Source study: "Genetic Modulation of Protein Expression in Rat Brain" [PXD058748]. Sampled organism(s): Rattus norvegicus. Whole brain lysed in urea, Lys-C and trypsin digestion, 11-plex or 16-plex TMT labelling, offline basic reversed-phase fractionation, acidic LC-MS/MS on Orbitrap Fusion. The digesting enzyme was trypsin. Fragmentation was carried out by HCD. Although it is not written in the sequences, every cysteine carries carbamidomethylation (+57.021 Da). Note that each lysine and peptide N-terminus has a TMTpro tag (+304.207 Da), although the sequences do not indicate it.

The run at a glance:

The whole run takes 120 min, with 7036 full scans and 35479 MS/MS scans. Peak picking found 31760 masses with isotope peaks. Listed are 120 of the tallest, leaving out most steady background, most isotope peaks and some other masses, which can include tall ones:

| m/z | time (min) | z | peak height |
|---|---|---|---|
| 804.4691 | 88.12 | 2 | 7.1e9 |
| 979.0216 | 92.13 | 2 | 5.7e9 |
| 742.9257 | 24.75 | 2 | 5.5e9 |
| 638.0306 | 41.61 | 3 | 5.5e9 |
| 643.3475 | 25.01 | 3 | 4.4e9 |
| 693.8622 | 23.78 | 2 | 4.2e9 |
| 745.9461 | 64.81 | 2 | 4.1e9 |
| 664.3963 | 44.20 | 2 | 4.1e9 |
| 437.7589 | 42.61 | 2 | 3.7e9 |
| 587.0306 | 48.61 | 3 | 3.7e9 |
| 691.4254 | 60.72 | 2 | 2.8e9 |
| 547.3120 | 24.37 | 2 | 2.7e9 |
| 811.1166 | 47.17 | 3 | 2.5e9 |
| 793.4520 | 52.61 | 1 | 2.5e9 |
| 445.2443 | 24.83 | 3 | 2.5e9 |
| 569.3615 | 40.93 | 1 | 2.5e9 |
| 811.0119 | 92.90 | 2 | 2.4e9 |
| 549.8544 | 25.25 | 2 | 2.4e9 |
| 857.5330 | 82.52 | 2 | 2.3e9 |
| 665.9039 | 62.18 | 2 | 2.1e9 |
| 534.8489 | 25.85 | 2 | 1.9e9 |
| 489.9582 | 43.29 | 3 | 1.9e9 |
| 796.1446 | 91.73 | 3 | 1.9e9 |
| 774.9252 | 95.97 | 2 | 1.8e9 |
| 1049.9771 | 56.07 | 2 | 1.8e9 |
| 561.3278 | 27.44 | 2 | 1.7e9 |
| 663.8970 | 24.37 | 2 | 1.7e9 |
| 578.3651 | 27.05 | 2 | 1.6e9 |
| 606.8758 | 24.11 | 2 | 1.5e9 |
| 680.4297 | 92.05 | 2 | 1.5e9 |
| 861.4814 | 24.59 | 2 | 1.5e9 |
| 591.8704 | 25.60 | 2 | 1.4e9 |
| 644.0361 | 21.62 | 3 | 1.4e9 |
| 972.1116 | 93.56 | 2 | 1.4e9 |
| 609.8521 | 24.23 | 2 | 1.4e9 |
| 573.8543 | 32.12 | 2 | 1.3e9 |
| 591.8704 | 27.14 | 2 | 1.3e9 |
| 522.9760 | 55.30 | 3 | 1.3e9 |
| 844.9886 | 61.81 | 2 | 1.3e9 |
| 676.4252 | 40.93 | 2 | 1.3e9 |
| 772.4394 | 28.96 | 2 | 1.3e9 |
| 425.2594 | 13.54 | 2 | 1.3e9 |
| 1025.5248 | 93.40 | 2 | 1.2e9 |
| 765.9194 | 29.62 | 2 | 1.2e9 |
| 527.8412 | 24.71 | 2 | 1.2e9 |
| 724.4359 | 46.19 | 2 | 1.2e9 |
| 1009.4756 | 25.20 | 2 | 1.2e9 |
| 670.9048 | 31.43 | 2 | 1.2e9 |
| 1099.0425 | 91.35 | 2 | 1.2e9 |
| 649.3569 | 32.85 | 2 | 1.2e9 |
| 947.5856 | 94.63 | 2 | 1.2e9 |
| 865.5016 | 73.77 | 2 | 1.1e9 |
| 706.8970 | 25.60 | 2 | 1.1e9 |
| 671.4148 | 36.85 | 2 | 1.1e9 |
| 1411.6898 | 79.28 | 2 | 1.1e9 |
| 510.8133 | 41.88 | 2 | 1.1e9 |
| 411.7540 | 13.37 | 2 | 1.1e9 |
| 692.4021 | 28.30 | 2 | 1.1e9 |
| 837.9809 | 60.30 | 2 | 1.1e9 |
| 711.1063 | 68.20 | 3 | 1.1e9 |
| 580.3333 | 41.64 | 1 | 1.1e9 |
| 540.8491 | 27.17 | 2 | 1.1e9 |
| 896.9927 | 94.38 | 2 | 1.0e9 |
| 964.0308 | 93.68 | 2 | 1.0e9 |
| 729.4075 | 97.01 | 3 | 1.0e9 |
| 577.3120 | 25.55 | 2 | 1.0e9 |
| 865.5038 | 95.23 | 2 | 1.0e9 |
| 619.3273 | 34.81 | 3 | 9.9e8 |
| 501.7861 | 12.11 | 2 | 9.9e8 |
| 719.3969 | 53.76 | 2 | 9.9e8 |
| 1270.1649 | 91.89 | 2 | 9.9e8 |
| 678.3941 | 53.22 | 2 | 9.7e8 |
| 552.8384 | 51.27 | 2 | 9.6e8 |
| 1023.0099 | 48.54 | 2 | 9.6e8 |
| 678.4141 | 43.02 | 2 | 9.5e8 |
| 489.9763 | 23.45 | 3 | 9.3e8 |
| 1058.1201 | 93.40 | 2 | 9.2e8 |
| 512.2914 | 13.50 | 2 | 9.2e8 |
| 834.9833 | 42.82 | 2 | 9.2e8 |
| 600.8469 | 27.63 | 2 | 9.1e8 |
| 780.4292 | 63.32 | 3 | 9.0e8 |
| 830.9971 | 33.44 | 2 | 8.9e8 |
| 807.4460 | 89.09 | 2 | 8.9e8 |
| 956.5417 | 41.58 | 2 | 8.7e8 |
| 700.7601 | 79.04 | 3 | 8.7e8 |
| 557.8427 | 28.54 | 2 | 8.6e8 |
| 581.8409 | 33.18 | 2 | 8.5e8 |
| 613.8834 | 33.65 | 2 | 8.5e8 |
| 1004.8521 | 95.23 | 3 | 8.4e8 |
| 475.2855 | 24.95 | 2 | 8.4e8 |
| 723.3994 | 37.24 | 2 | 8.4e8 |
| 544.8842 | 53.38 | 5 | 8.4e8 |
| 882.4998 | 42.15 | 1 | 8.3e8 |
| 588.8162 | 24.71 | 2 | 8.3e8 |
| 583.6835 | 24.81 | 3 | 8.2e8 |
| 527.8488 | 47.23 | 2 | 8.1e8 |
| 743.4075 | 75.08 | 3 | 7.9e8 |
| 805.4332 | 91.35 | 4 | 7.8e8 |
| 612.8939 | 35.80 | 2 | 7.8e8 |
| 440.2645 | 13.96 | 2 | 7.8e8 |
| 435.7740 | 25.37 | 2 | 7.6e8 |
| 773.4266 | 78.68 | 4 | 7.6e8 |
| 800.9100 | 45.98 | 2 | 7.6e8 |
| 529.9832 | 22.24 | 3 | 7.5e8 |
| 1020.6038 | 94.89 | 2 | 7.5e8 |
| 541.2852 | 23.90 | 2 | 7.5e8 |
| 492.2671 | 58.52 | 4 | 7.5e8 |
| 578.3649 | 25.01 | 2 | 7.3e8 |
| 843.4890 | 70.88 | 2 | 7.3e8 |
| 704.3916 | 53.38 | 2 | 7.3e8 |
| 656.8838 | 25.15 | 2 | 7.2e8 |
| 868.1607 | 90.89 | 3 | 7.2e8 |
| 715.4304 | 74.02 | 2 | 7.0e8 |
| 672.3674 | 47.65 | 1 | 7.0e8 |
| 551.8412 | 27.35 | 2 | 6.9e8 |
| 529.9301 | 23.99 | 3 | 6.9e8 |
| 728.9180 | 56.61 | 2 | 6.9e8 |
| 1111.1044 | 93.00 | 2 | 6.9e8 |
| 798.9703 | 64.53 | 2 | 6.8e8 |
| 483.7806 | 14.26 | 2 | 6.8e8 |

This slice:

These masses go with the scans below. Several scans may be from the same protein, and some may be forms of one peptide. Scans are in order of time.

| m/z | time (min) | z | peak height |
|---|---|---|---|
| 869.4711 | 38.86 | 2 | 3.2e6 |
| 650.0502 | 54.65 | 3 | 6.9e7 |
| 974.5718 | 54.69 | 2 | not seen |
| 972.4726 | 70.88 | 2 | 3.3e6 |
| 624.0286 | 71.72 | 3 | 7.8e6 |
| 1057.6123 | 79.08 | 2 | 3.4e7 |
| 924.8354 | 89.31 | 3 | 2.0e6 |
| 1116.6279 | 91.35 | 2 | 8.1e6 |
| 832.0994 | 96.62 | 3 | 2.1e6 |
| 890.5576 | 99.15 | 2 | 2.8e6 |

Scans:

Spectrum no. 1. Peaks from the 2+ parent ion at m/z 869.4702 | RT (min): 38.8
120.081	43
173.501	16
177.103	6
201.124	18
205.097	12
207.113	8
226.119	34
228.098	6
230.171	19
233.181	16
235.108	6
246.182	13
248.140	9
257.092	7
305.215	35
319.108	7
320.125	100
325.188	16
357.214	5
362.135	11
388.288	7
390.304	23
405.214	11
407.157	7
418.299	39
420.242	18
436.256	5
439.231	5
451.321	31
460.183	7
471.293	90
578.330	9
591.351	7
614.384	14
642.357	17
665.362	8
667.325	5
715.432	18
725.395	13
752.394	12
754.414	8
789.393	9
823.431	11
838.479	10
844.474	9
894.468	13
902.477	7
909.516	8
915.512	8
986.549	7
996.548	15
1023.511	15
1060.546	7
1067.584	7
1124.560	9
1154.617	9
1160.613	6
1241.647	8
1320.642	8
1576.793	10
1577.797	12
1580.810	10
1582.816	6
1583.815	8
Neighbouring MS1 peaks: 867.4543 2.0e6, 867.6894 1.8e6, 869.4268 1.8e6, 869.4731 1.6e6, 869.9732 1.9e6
Ranked matches:
1. ICSSAAETYK	99%
Fragment assignments:
120.081	43	unknown
173.501	16	unknown
177.103	6	unknown
201.124	18	unknown
205.097	12	unknown
207.113	8	unknown
226.119	34	unknown
228.098	6	unknown
230.171	19	unknown
233.181	16	unknown
235.108	6	unknown
246.182	13	unknown
248.140	9	unknown
257.092	7	unknown
305.215	35	intact tag
319.108	7	unknown
320.125	100	unknown
325.188	16	unknown
357.214	5	unknown
362.135	11	unknown
388.288	7	unknown
390.304	23	a1
405.214	11	unknown
407.157	7	unknown
418.299	39	b1
420.242	18	unknown
436.256	5	unknown
439.231	5	unknown
451.321	31	y1
460.183	7	unknown
471.293	90	unknown
578.330	9	b2
591.351	7	unknown
614.384	14	y2
642.357	17	unknown
665.362	8	b3
667.325	5	unknown
715.432	18	y3
725.395	13	unknown
752.394	12	b4
754.414	8	unknown
789.393	9	unknown
823.431	11	b5
838.479	10	unknown
844.474	9	y4
894.468	13	b6
902.477	7	unknown
909.516	8	unknown
915.512	8	y5
986.549	7	y6
996.548	15	unknown
1023.511	15	b7
1060.546	7	unknown
1067.584	7	unknown
1124.560	9	b8
1154.617	9	unknown
1160.613	6	y8
1241.647	8	unknown
1320.642	8	y9
1576.793	10	unknown
1577.797	12	unknown
1580.810	10	unknown
1582.816	6	unknown
1583.815	8	unknown

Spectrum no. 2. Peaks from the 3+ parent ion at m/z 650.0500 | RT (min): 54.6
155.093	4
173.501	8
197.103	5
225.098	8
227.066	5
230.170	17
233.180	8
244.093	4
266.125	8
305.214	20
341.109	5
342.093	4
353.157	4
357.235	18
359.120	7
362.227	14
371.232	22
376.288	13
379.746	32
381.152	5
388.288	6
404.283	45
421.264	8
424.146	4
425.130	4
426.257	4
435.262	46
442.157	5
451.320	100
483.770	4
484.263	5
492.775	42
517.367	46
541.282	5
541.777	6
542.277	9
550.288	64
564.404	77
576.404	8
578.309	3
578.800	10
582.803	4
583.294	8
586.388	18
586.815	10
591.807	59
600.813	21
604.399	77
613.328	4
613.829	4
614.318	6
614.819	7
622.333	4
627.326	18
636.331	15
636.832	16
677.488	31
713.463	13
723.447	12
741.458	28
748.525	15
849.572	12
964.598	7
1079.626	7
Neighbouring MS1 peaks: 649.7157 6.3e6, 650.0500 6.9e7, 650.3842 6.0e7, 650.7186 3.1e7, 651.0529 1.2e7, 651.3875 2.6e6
Ranked matches:
1. VLSHQDDTALLK	99%
Fragment assignments:
155.093	4	unknown
173.501	8	unknown
197.103	5	internal-SH-CO
225.098	8	internal-SH
227.066	5	unknown
230.170	17	unknown
233.180	8	unknown
244.093	4	internal-QD
266.125	8	internal-HQ
305.214	20	intact tag
341.109	5	unknown
342.093	4	unknown
353.157	4	internal-SHQ
357.235	18	unknown
359.120	7	internal-QDD
362.227	14	b4-H2O²⁺
371.232	22	b4²⁺
376.288	13	a1
379.746	32	unknown
381.152	5	internal-HQD
388.288	6	unknown
404.283	45	b1
421.264	8	unknown
424.146	4	unknown
425.130	4	unknown
426.257	4	b5-H2O²⁺
435.262	46	b5²⁺
442.157	5	unknown
451.320	100	y1
483.770	4	b6-H2O²⁺
484.263	5	b6-NH3²⁺
492.775	42	b6²⁺
517.367	46	b2
541.282	5	b7-H2O²⁺
541.777	6	b7-NH3²⁺
542.277	9	unknown
550.288	64	b7²⁺
564.404	77	y2
576.404	8	a3
578.309	3	unknown
578.800	10	unknown
582.803	4	unknown
583.294	8	unknown
586.388	18	b3-H2O
586.815	10	unknown
591.807	59	b8-H2O²⁺
600.813	21	b8²⁺
604.399	77	b3
613.328	4	unknown
613.829	4	unknown
614.318	6	unknown
614.819	7	unknown
622.333	4	unknown
627.326	18	b9-H2O²⁺
636.331	15	b9²⁺
636.832	16	b9²⁺ isotope
677.488	31	y3
713.463	13	a4
723.447	12	b4-H2O
741.458	28	b4
748.525	15	y4
849.572	12	y5
964.598	7	y6
1079.626	7	y7

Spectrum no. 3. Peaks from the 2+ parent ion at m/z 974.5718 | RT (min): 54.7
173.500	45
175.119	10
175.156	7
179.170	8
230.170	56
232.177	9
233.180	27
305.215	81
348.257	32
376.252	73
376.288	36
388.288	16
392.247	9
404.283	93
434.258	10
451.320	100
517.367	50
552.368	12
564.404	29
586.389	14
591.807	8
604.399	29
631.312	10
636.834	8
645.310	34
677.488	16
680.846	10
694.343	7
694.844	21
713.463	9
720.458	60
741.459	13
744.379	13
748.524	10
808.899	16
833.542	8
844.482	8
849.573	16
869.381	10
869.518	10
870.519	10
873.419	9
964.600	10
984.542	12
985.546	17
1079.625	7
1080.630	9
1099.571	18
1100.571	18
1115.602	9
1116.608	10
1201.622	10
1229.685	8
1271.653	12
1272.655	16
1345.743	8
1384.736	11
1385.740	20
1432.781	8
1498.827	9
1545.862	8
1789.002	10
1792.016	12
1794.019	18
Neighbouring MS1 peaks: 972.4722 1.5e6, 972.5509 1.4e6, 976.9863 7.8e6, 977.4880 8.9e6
Same neutral mass as scan 2, in a different charge state and at about the same time. Recurring here: scan 2's b4, y1, y2, y3, y4, y5, y6 and y7.
Ranked matches:
1. VLSHQDDTALLK	99%
Fragment assignments:
173.500	45	unknown
175.119	10	unknown
175.156	7	unknown
179.170	8	unknown
230.170	56	unknown
232.177	9	unknown
233.180	27	unknown
305.215	81	intact tag
348.257	32	unknown
376.252	73	unknown
376.288	36	a1
388.288	16	unknown
392.247	9	unknown
404.283	93	b1
434.258	10	unknown
451.320	100	y1
517.367	50	b2
552.368	12	unknown
564.404	29	y2
586.389	14	b3-H2O
591.807	8	b8-H2O²⁺
604.399	29	b3
631.312	10	unknown
636.834	8	unknown
645.310	34	unknown
677.488	16	y3
680.846	10	unknown
694.343	7	unknown
694.844	21	unknown
713.463	9	a4
720.458	60	unknown
741.459	13	b4
744.379	13	unknown
748.524	10	y4
808.899	16	unknown
833.542	8	unknown
844.482	8	unknown
849.573	16	y5
869.381	10	unknown
869.518	10	b5
870.519	10	b5 isotope
873.419	9	unknown
964.600	10	y6
984.542	12	b6
985.546	17	unknown
1079.625	7	y7
1080.630	9	y7 isotope
1099.571	18	b7
1100.571	18	b7 isotope
1115.602	9	unknown
1116.608	10	unknown
1201.622	10	unknown
1229.685	8	unknown
1271.653	12	b9
1272.655	16	b9 isotope
1345.743	8	unknown
1384.736	11	b10
1385.740	20	unknown
1432.781	8	unknown
1498.827	9	unknown
1545.862	8	unknown
1789.002	10	unknown
1792.016	12	unknown
1794.019	18	unknown

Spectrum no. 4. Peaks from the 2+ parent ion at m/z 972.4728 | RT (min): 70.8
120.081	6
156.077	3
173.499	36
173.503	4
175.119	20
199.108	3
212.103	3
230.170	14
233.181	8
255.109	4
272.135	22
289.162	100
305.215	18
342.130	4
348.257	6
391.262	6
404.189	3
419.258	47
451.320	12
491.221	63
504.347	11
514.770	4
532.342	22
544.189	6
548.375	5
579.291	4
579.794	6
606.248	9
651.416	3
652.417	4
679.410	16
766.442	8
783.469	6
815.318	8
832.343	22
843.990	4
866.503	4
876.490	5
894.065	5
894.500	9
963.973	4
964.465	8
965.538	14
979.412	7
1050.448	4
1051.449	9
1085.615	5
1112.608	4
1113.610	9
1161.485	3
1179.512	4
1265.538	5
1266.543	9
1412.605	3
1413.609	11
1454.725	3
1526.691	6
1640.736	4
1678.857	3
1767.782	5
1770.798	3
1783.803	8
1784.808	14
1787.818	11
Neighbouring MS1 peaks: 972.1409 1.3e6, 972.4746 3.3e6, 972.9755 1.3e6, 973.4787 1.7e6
Ranked matches:
1. NLFSQAFPEDSDNR	99%
Fragment assignments:
120.081	6	imm(F)
156.077	3	unknown
173.499	36	unknown
173.503	4	unknown
175.119	20	y1
199.108	3	unknown
212.103	3	unknown
230.170	14	unknown
233.181	8	unknown
255.109	4	unknown
272.135	22	y2-NH3
289.162	100	y2
305.215	18	intact tag
342.130	4	internal-PED
348.257	6	unknown
391.262	6	a1
404.189	3	y3
419.258	47	b1
451.320	12	unknown
491.221	63	y4
504.347	11	a2
514.770	4	unknown
532.342	22	b2
544.189	6	internal-PEDSD
548.375	5	unknown
579.291	4	unknown
579.794	6	unknown
606.248	9	y5
651.416	3	a3
652.417	4	unknown
679.410	16	b3
766.442	8	b4
783.469	6	unknown
815.318	8	y7-NH3
832.343	22	y7
843.990	4	unknown
866.503	4	a5
876.490	5	b5-H2O
894.065	5	unknown
894.500	9	b5
963.973	4	unknown
964.465	8	unknown
965.538	14	b6
979.412	7	y8
1050.448	4	y9
1051.449	9	unknown
1085.615	5	unknown
1112.608	4	b7
1113.610	9	unknown
1161.485	3	y10-NH3
1179.512	4	unknown
1265.538	5	y11
1266.543	9	unknown
1412.605	3	y12
1413.609	11	unknown
1454.725	3	unknown
1526.691	6	unknown
1640.736	4	unknown
1678.857	3	unknown
1767.782	5	unknown
1770.798	3	unknown
1783.803	8	unknown
1784.808	14	unknown
1787.818	11	unknown

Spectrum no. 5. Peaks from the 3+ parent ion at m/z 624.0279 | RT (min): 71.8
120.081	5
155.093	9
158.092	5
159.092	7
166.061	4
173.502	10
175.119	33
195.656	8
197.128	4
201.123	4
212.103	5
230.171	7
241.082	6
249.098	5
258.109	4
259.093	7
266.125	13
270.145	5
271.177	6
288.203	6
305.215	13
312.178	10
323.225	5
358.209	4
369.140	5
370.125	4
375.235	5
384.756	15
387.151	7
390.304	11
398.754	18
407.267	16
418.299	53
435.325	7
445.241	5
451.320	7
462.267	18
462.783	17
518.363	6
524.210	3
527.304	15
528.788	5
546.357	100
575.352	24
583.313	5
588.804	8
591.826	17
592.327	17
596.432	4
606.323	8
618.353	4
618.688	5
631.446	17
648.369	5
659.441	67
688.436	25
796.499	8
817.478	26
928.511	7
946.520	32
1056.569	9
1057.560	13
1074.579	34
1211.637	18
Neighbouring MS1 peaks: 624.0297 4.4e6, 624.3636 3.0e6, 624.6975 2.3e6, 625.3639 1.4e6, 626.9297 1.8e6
Ranked matches:
1. IQIHQEEILSSLR	99%
Fragment assignments:
120.081	5	unknown
155.093	9	unknown
158.092	5	y1-NH3
159.092	7	unknown
166.061	4	unknown
173.502	10	unknown
175.119	33	y1
195.656	8	unknown
197.128	4	unknown
201.123	4	internal-LS
212.103	5	unknown
230.171	7	unknown
241.082	6	internal-EE-H2O
249.098	5	unknown
258.109	4	internal-QE
259.093	7	internal-EE
266.125	13	internal-HQ
270.145	5	unknown
271.177	6	y2-NH3
288.203	6	y2
305.215	13	intact tag
312.178	10	unknown
323.225	5	unknown
358.209	4	y3-NH3
369.140	5	internal-QEE-H2O
370.125	4	unknown
375.235	5	y3
384.756	15	unknown
387.151	7	internal-QEE
390.304	11	a1
398.754	18	b4²⁺
407.267	16	unknown
418.299	53	b1
435.325	7	unknown
445.241	5	y4-NH3
451.320	7	unknown
462.267	18	y4
462.783	17	b5²⁺
518.363	6	a2
524.210	3	internal-HQEE
527.304	15	b6²⁺
528.788	5	y9-H2O²⁺
546.357	100	b2
575.352	24	y5
583.313	5	b7-NH3²⁺
588.804	8	unknown
591.826	17	b7²⁺
592.327	17	b7²⁺ isotope
596.432	4	unknown
606.323	8	y10²⁺
618.353	4	precursor-NH3³⁺
618.688	5	precursor-NH3³⁺ isotope
631.446	17	a3
648.369	5	b8²⁺
659.441	67	b3
688.436	25	y6
796.499	8	b4
817.478	26	y7
928.511	7	y8-H2O
946.520	32	y8
1056.569	9	y9-H2O
1057.560	13	y9-NH3
1074.579	34	y9
1211.637	18	y10

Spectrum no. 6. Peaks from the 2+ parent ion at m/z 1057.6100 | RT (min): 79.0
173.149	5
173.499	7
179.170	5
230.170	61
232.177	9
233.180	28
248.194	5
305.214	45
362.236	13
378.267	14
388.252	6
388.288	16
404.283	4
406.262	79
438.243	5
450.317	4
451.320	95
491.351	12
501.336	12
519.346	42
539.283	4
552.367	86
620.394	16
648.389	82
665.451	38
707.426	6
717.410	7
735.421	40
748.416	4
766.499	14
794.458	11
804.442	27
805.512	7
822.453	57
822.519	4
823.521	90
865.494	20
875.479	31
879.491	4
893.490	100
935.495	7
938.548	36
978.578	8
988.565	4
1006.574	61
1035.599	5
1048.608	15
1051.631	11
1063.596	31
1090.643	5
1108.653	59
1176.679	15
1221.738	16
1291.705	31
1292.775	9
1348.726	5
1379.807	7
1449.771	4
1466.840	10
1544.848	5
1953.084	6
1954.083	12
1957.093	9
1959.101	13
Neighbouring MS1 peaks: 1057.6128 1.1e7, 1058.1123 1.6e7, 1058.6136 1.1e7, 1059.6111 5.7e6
Ranked matches:
1. TLESSAIGLDGTLTK	99%
Fragment assignments:
173.149	5	unknown
173.499	7	unknown
179.170	5	unknown
230.170	61	unknown
232.177	9	unknown
233.180	28	unknown
248.194	5	unknown
305.214	45	intact tag
362.236	13	unknown
378.267	14	a1
388.252	6	unknown
388.288	16	unknown
404.283	4	unknown
406.262	79	b1
438.243	5	unknown
450.317	4	unknown
451.320	95	y1
491.351	12	a2
501.336	12	b2-H2O
519.346	42	b2
539.283	4	unknown
552.367	86	y2
620.394	16	a3
648.389	82	b3
665.451	38	y3
707.426	6	a4
717.410	7	b4-H2O
735.421	40	b4
748.416	4	unknown
766.499	14	y4
794.458	11	a5
804.442	27	b5-H2O
805.512	7	y5-H2O
822.453	57	b5
822.519	4	unknown
823.521	90	y5
865.494	20	a6
875.479	31	b6-H2O
879.491	4	unknown
893.490	100	b6
935.495	7	unknown
938.548	36	y6
978.578	8	a7
988.565	4	b7-H2O
1006.574	61	b7
1035.599	5	a8
1048.608	15	precursor-H2O²⁺
1051.631	11	y7
1063.596	31	b8
1090.643	5	y8-H2O
1108.653	59	y8
1176.679	15	b9
1221.738	16	y9
1291.705	31	b10
1292.775	9	y10
1348.726	5	b11
1379.807	7	y11
1449.771	4	b12
1466.840	10	y12
1544.848	5	b13-H2O
1953.084	6	unknown
1954.083	12	unknown
1957.093	9	unknown
1959.101	13	unknown

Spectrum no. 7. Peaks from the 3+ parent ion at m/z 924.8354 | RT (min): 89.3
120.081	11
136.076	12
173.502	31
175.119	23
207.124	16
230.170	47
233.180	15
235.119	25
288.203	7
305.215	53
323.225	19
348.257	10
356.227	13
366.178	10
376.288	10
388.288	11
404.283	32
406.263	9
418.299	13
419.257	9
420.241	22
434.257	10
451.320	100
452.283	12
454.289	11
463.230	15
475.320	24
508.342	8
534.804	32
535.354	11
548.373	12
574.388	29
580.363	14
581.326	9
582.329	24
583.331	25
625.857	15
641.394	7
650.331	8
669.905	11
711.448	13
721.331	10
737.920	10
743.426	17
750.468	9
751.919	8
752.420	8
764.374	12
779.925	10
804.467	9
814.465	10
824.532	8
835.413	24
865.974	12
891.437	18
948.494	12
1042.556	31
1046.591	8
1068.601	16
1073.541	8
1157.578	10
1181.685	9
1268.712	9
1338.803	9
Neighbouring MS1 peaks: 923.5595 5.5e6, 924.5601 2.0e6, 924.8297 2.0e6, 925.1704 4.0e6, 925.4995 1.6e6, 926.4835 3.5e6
Ranked matches:
1. VAVHLEDLSPHLDPMAYEK	99%
Fragment assignments:
120.081	11	unknown
136.076	12	imm(Y)
173.502	31	unknown
175.119	23	unknown
207.124	16	unknown
230.170	47	unknown
233.180	15	unknown
235.119	25	unknown
288.203	7	unknown
305.215	53	intact tag
323.225	19	unknown
348.257	10	unknown
356.227	13	b4²⁺
366.178	10	internal-HLD
376.288	10	a1
388.288	11	unknown
404.283	32	b1
406.263	9	unknown
418.299	13	unknown
419.257	9	unknown
420.241	22	unknown
434.257	10	unknown
451.320	100	y1
452.283	12	unknown
454.289	11	unknown
463.230	15	internal-PHLD
475.320	24	b2
508.342	8	unknown
534.804	32	b7²⁺
535.354	11	unknown
548.373	12	unknown
574.388	29	b3
580.363	14	y2
581.326	9	unknown
582.329	24	unknown
583.331	25	unknown
625.857	15	b9-H2O²⁺
641.394	7	unknown
650.331	8	unknown
669.905	11	unknown
711.448	13	b4
721.331	10	unknown
737.920	10	unknown
743.426	17	y3
750.468	9	unknown
751.919	8	b11²⁺
752.420	8	b11²⁺ isotope
764.374	12	unknown
779.925	10	unknown
804.467	9	unknown
814.465	10	y4
824.532	8	b5
835.413	24	unknown
865.974	12	b13²⁺
891.437	18	unknown
948.494	12	unknown
1042.556	31	y6
1046.591	8	unknown
1068.601	16	b7
1073.541	8	unknown
1157.578	10	y7
1181.685	9	b8
1268.712	9	b9
1338.803	9	unknown

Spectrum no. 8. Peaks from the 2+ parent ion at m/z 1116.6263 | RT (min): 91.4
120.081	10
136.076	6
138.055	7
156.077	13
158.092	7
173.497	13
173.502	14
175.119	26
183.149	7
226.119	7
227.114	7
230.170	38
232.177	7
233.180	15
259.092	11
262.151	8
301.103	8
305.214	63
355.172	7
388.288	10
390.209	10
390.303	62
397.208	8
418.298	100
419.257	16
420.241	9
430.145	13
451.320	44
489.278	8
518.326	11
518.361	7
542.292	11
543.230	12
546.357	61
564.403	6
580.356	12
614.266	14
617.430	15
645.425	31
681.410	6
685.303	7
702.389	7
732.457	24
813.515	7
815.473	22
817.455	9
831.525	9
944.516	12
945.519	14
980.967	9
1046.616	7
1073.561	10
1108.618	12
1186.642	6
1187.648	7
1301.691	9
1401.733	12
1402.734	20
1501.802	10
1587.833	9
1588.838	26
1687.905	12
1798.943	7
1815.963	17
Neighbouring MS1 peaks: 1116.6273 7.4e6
Ranked matches:
1. IQVSVTNLEELNVVQSR	99%
Fragment assignments:
120.081	10	unknown
136.076	6	unknown
138.055	7	unknown
156.077	13	unknown
158.092	7	y1-NH3
173.497	13	unknown
173.502	14	unknown
175.119	26	y1
183.149	7	unknown
226.119	7	unknown
227.114	7	unknown
230.170	38	unknown
232.177	7	unknown
233.180	15	unknown
259.092	11	internal-EE
262.151	8	y2
301.103	8	unknown
305.214	63	intact tag
355.172	7	unknown
388.288	10	unknown
390.209	10	y3
390.303	62	a1
397.208	8	unknown
418.298	100	b1
419.257	16	unknown
420.241	9	unknown
430.145	13	unknown
451.320	44	unknown
489.278	8	y4
518.326	11	unknown
518.361	7	a2
542.292	11	unknown
543.230	12	unknown
546.357	61	b2
564.403	6	unknown
580.356	12	unknown
614.266	14	unknown
617.430	15	a3
645.425	31	b3
681.410	6	unknown
685.303	7	unknown
702.389	7	y6
732.457	24	b4
813.515	7	b5-H2O
815.473	22	y7
817.455	9	unknown
831.525	9	b5
944.516	12	y8
945.519	14	y8 isotope
980.967	9	unknown
1046.616	7	b7
1073.561	10	y9
1108.618	12	unknown
1186.642	6	y10
1187.648	7	y10 isotope
1301.691	9	unknown
1401.733	12	y12
1402.734	20	y12 isotope
1501.802	10	unknown
1587.833	9	y14
1588.838	26	unknown
1687.905	12	unknown
1798.943	7	unknown
1815.963	17	unknown

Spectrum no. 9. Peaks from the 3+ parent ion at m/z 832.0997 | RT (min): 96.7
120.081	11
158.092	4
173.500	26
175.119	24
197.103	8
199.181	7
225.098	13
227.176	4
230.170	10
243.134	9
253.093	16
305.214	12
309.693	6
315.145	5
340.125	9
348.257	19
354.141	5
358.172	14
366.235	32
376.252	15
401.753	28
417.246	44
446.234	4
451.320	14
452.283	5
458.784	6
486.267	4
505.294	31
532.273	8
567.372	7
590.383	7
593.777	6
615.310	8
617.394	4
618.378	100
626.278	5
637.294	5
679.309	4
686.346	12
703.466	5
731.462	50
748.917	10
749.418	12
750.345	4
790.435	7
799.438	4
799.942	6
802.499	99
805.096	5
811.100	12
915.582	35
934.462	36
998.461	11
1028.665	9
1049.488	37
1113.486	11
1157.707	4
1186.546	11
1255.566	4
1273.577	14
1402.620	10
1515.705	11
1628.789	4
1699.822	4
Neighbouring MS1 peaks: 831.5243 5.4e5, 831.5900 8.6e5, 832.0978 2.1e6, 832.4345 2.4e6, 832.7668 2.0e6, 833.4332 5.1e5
Ranked matches:
1. AELIALLESHDTFAM(+15.99)DLER	99%
Fragment assignments:
120.081	11	imm(F)
158.092	4	y1-NH3
173.500	26	unknown
175.119	24	y1
197.103	8	internal-SH-CO
199.181	7	internal-LI-CO
225.098	13	internal-SH
227.176	4	internal-LI
230.170	10	unknown
243.134	9	internal-EL
253.093	16	internal-HD
305.214	12	intact tag
309.693	6	unknown
315.145	5	unknown
340.125	9	internal-SHD
348.257	19	a1
354.141	5	internal-ESH
358.172	14	unknown
366.235	32	unknown
376.252	15	b1
401.753	28	unknown
417.246	44	y3
446.234	4	unknown
451.320	14	unknown
452.283	5	unknown
458.784	6	unknown
486.267	4	unknown
505.294	31	b2
532.273	8	y4
567.372	7	unknown
590.383	7	a3
593.777	6	unknown
615.310	8	y5-CH4SO
617.394	4	unknown
618.378	100	b3
626.278	5	unknown
637.294	5	unknown
679.309	4	y5
686.346	12	y6-CH4SO
703.466	5	a4
731.462	50	b4
748.917	10	b11²⁺
749.418	12	b11²⁺ isotope
750.345	4	y6
790.435	7	b12-H2O²⁺
799.438	4	b12²⁺
799.942	6	b12²⁺ isotope
802.499	99	b5
805.096	5	unknown
811.100	12	unknown
915.582	35	b6
934.462	36	y8-CH4SO
998.461	11	y8
1028.665	9	b7
1049.488	37	y9-CH4SO
1113.486	11	y9
1157.707	4	b8
1186.546	11	y10-CH4SO
1255.566	4	unknown
1273.577	14	y11-CH4SO
1402.620	10	y12-CH4SO
1515.705	11	y13-CH4SO
1628.789	4	y14-CH4SO
1699.822	4	y15-CH4SO

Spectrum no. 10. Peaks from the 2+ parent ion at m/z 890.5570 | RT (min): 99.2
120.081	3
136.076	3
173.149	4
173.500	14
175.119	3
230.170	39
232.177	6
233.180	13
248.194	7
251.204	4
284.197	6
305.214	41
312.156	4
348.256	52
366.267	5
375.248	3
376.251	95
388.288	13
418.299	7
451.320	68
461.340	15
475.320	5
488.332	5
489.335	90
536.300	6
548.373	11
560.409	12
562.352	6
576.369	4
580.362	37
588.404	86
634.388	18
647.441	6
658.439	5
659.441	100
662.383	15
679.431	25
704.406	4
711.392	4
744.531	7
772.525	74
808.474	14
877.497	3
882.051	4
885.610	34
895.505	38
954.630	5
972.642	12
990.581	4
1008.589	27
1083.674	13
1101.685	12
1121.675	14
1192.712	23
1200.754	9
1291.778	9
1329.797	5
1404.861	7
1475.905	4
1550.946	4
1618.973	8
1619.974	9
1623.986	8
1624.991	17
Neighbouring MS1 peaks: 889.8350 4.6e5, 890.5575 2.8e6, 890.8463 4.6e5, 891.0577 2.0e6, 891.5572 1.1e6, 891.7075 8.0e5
Ranked matches:
1. ALVALLSEVEK	99%
Fragment assignments:
120.081	3	unknown
136.076	3	unknown
173.149	4	unknown
173.500	14	unknown
175.119	3	unknown
230.170	39	unknown
232.177	6	unknown
233.180	13	unknown
248.194	7	unknown
251.204	4	unknown
284.197	6	internal-LVA
305.214	41	intact tag
312.156	4	unknown
348.256	52	a1
366.267	5	unknown
375.248	3	unknown
376.251	95	b1
388.288	13	unknown
418.299	7	unknown
451.320	68	y1
461.340	15	a2
475.320	5	unknown
488.332	5	unknown
489.335	90	b2
536.300	6	unknown
548.373	11	unknown
560.409	12	a3
562.352	6	y2-H2O
576.369	4	unknown
580.362	37	y2
588.404	86	b3
634.388	18	unknown
647.441	6	unknown
658.439	5	unknown
659.441	100	b4
662.383	15	unknown
679.431	25	y3
704.406	4	unknown
711.392	4	unknown
744.531	7	a5
772.525	74	b5
808.474	14	y4
877.497	3	y5-H2O
882.051	4	precursor-NH3²⁺
885.610	34	b6
895.505	38	y5
954.630	5	b7-H2O
972.642	12	b7
990.581	4	y6-H2O
1008.589	27	y6
1083.674	13	b8-H2O
1101.685	12	b8
1121.675	14	y7
1192.712	23	y8
1200.754	9	b9
1291.778	9	y9
1329.797	5	b10
1404.861	7	y10
1475.905	4	unknown
1550.946	4	unknown
1618.973	8	unknown
1619.974	9	unknown
1623.986	8	unknown
1624.991	17	unknown

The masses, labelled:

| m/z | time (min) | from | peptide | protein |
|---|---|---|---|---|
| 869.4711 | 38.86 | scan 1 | ICSSAAETYK | Syne1 |
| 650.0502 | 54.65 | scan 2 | VLSHQDDTALLK | Cul5 |
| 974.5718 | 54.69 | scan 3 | VLSHQDDTALLK | Cul5 |
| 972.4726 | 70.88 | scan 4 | NLFSQAFPEDSDNR | Syne1 |
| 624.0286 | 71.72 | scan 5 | IQIHQEEILSSLR | Syne1 |
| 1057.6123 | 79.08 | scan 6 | TLESSAIGLDGTLTK | Syne1 |
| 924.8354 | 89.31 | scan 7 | VAVHLEDLSPHLDPMAYEK | Syne1 |
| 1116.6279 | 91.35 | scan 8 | IQVSVTNLEELNVVQSR | Syne1 |
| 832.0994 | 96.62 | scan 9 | AELIALLESHDTFAM(+15.99)DLER | Syne1 |
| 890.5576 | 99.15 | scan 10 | ALVALLSEVEK | Syne1 |

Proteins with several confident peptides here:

- Scans 1, 4, 5, 6, 7, 8, 9 and 10: 8 peptides of Spectrin repeat containing nuclear envelope protein 1 (Syne1, A0ABK0LEP2). These scans cover residues 1206-1216, 1569-1578, 1906-1920, 4324-4340, 4823-4841, 4915-4927, 5233-5251 and 6441-6454 of its 8820 residues.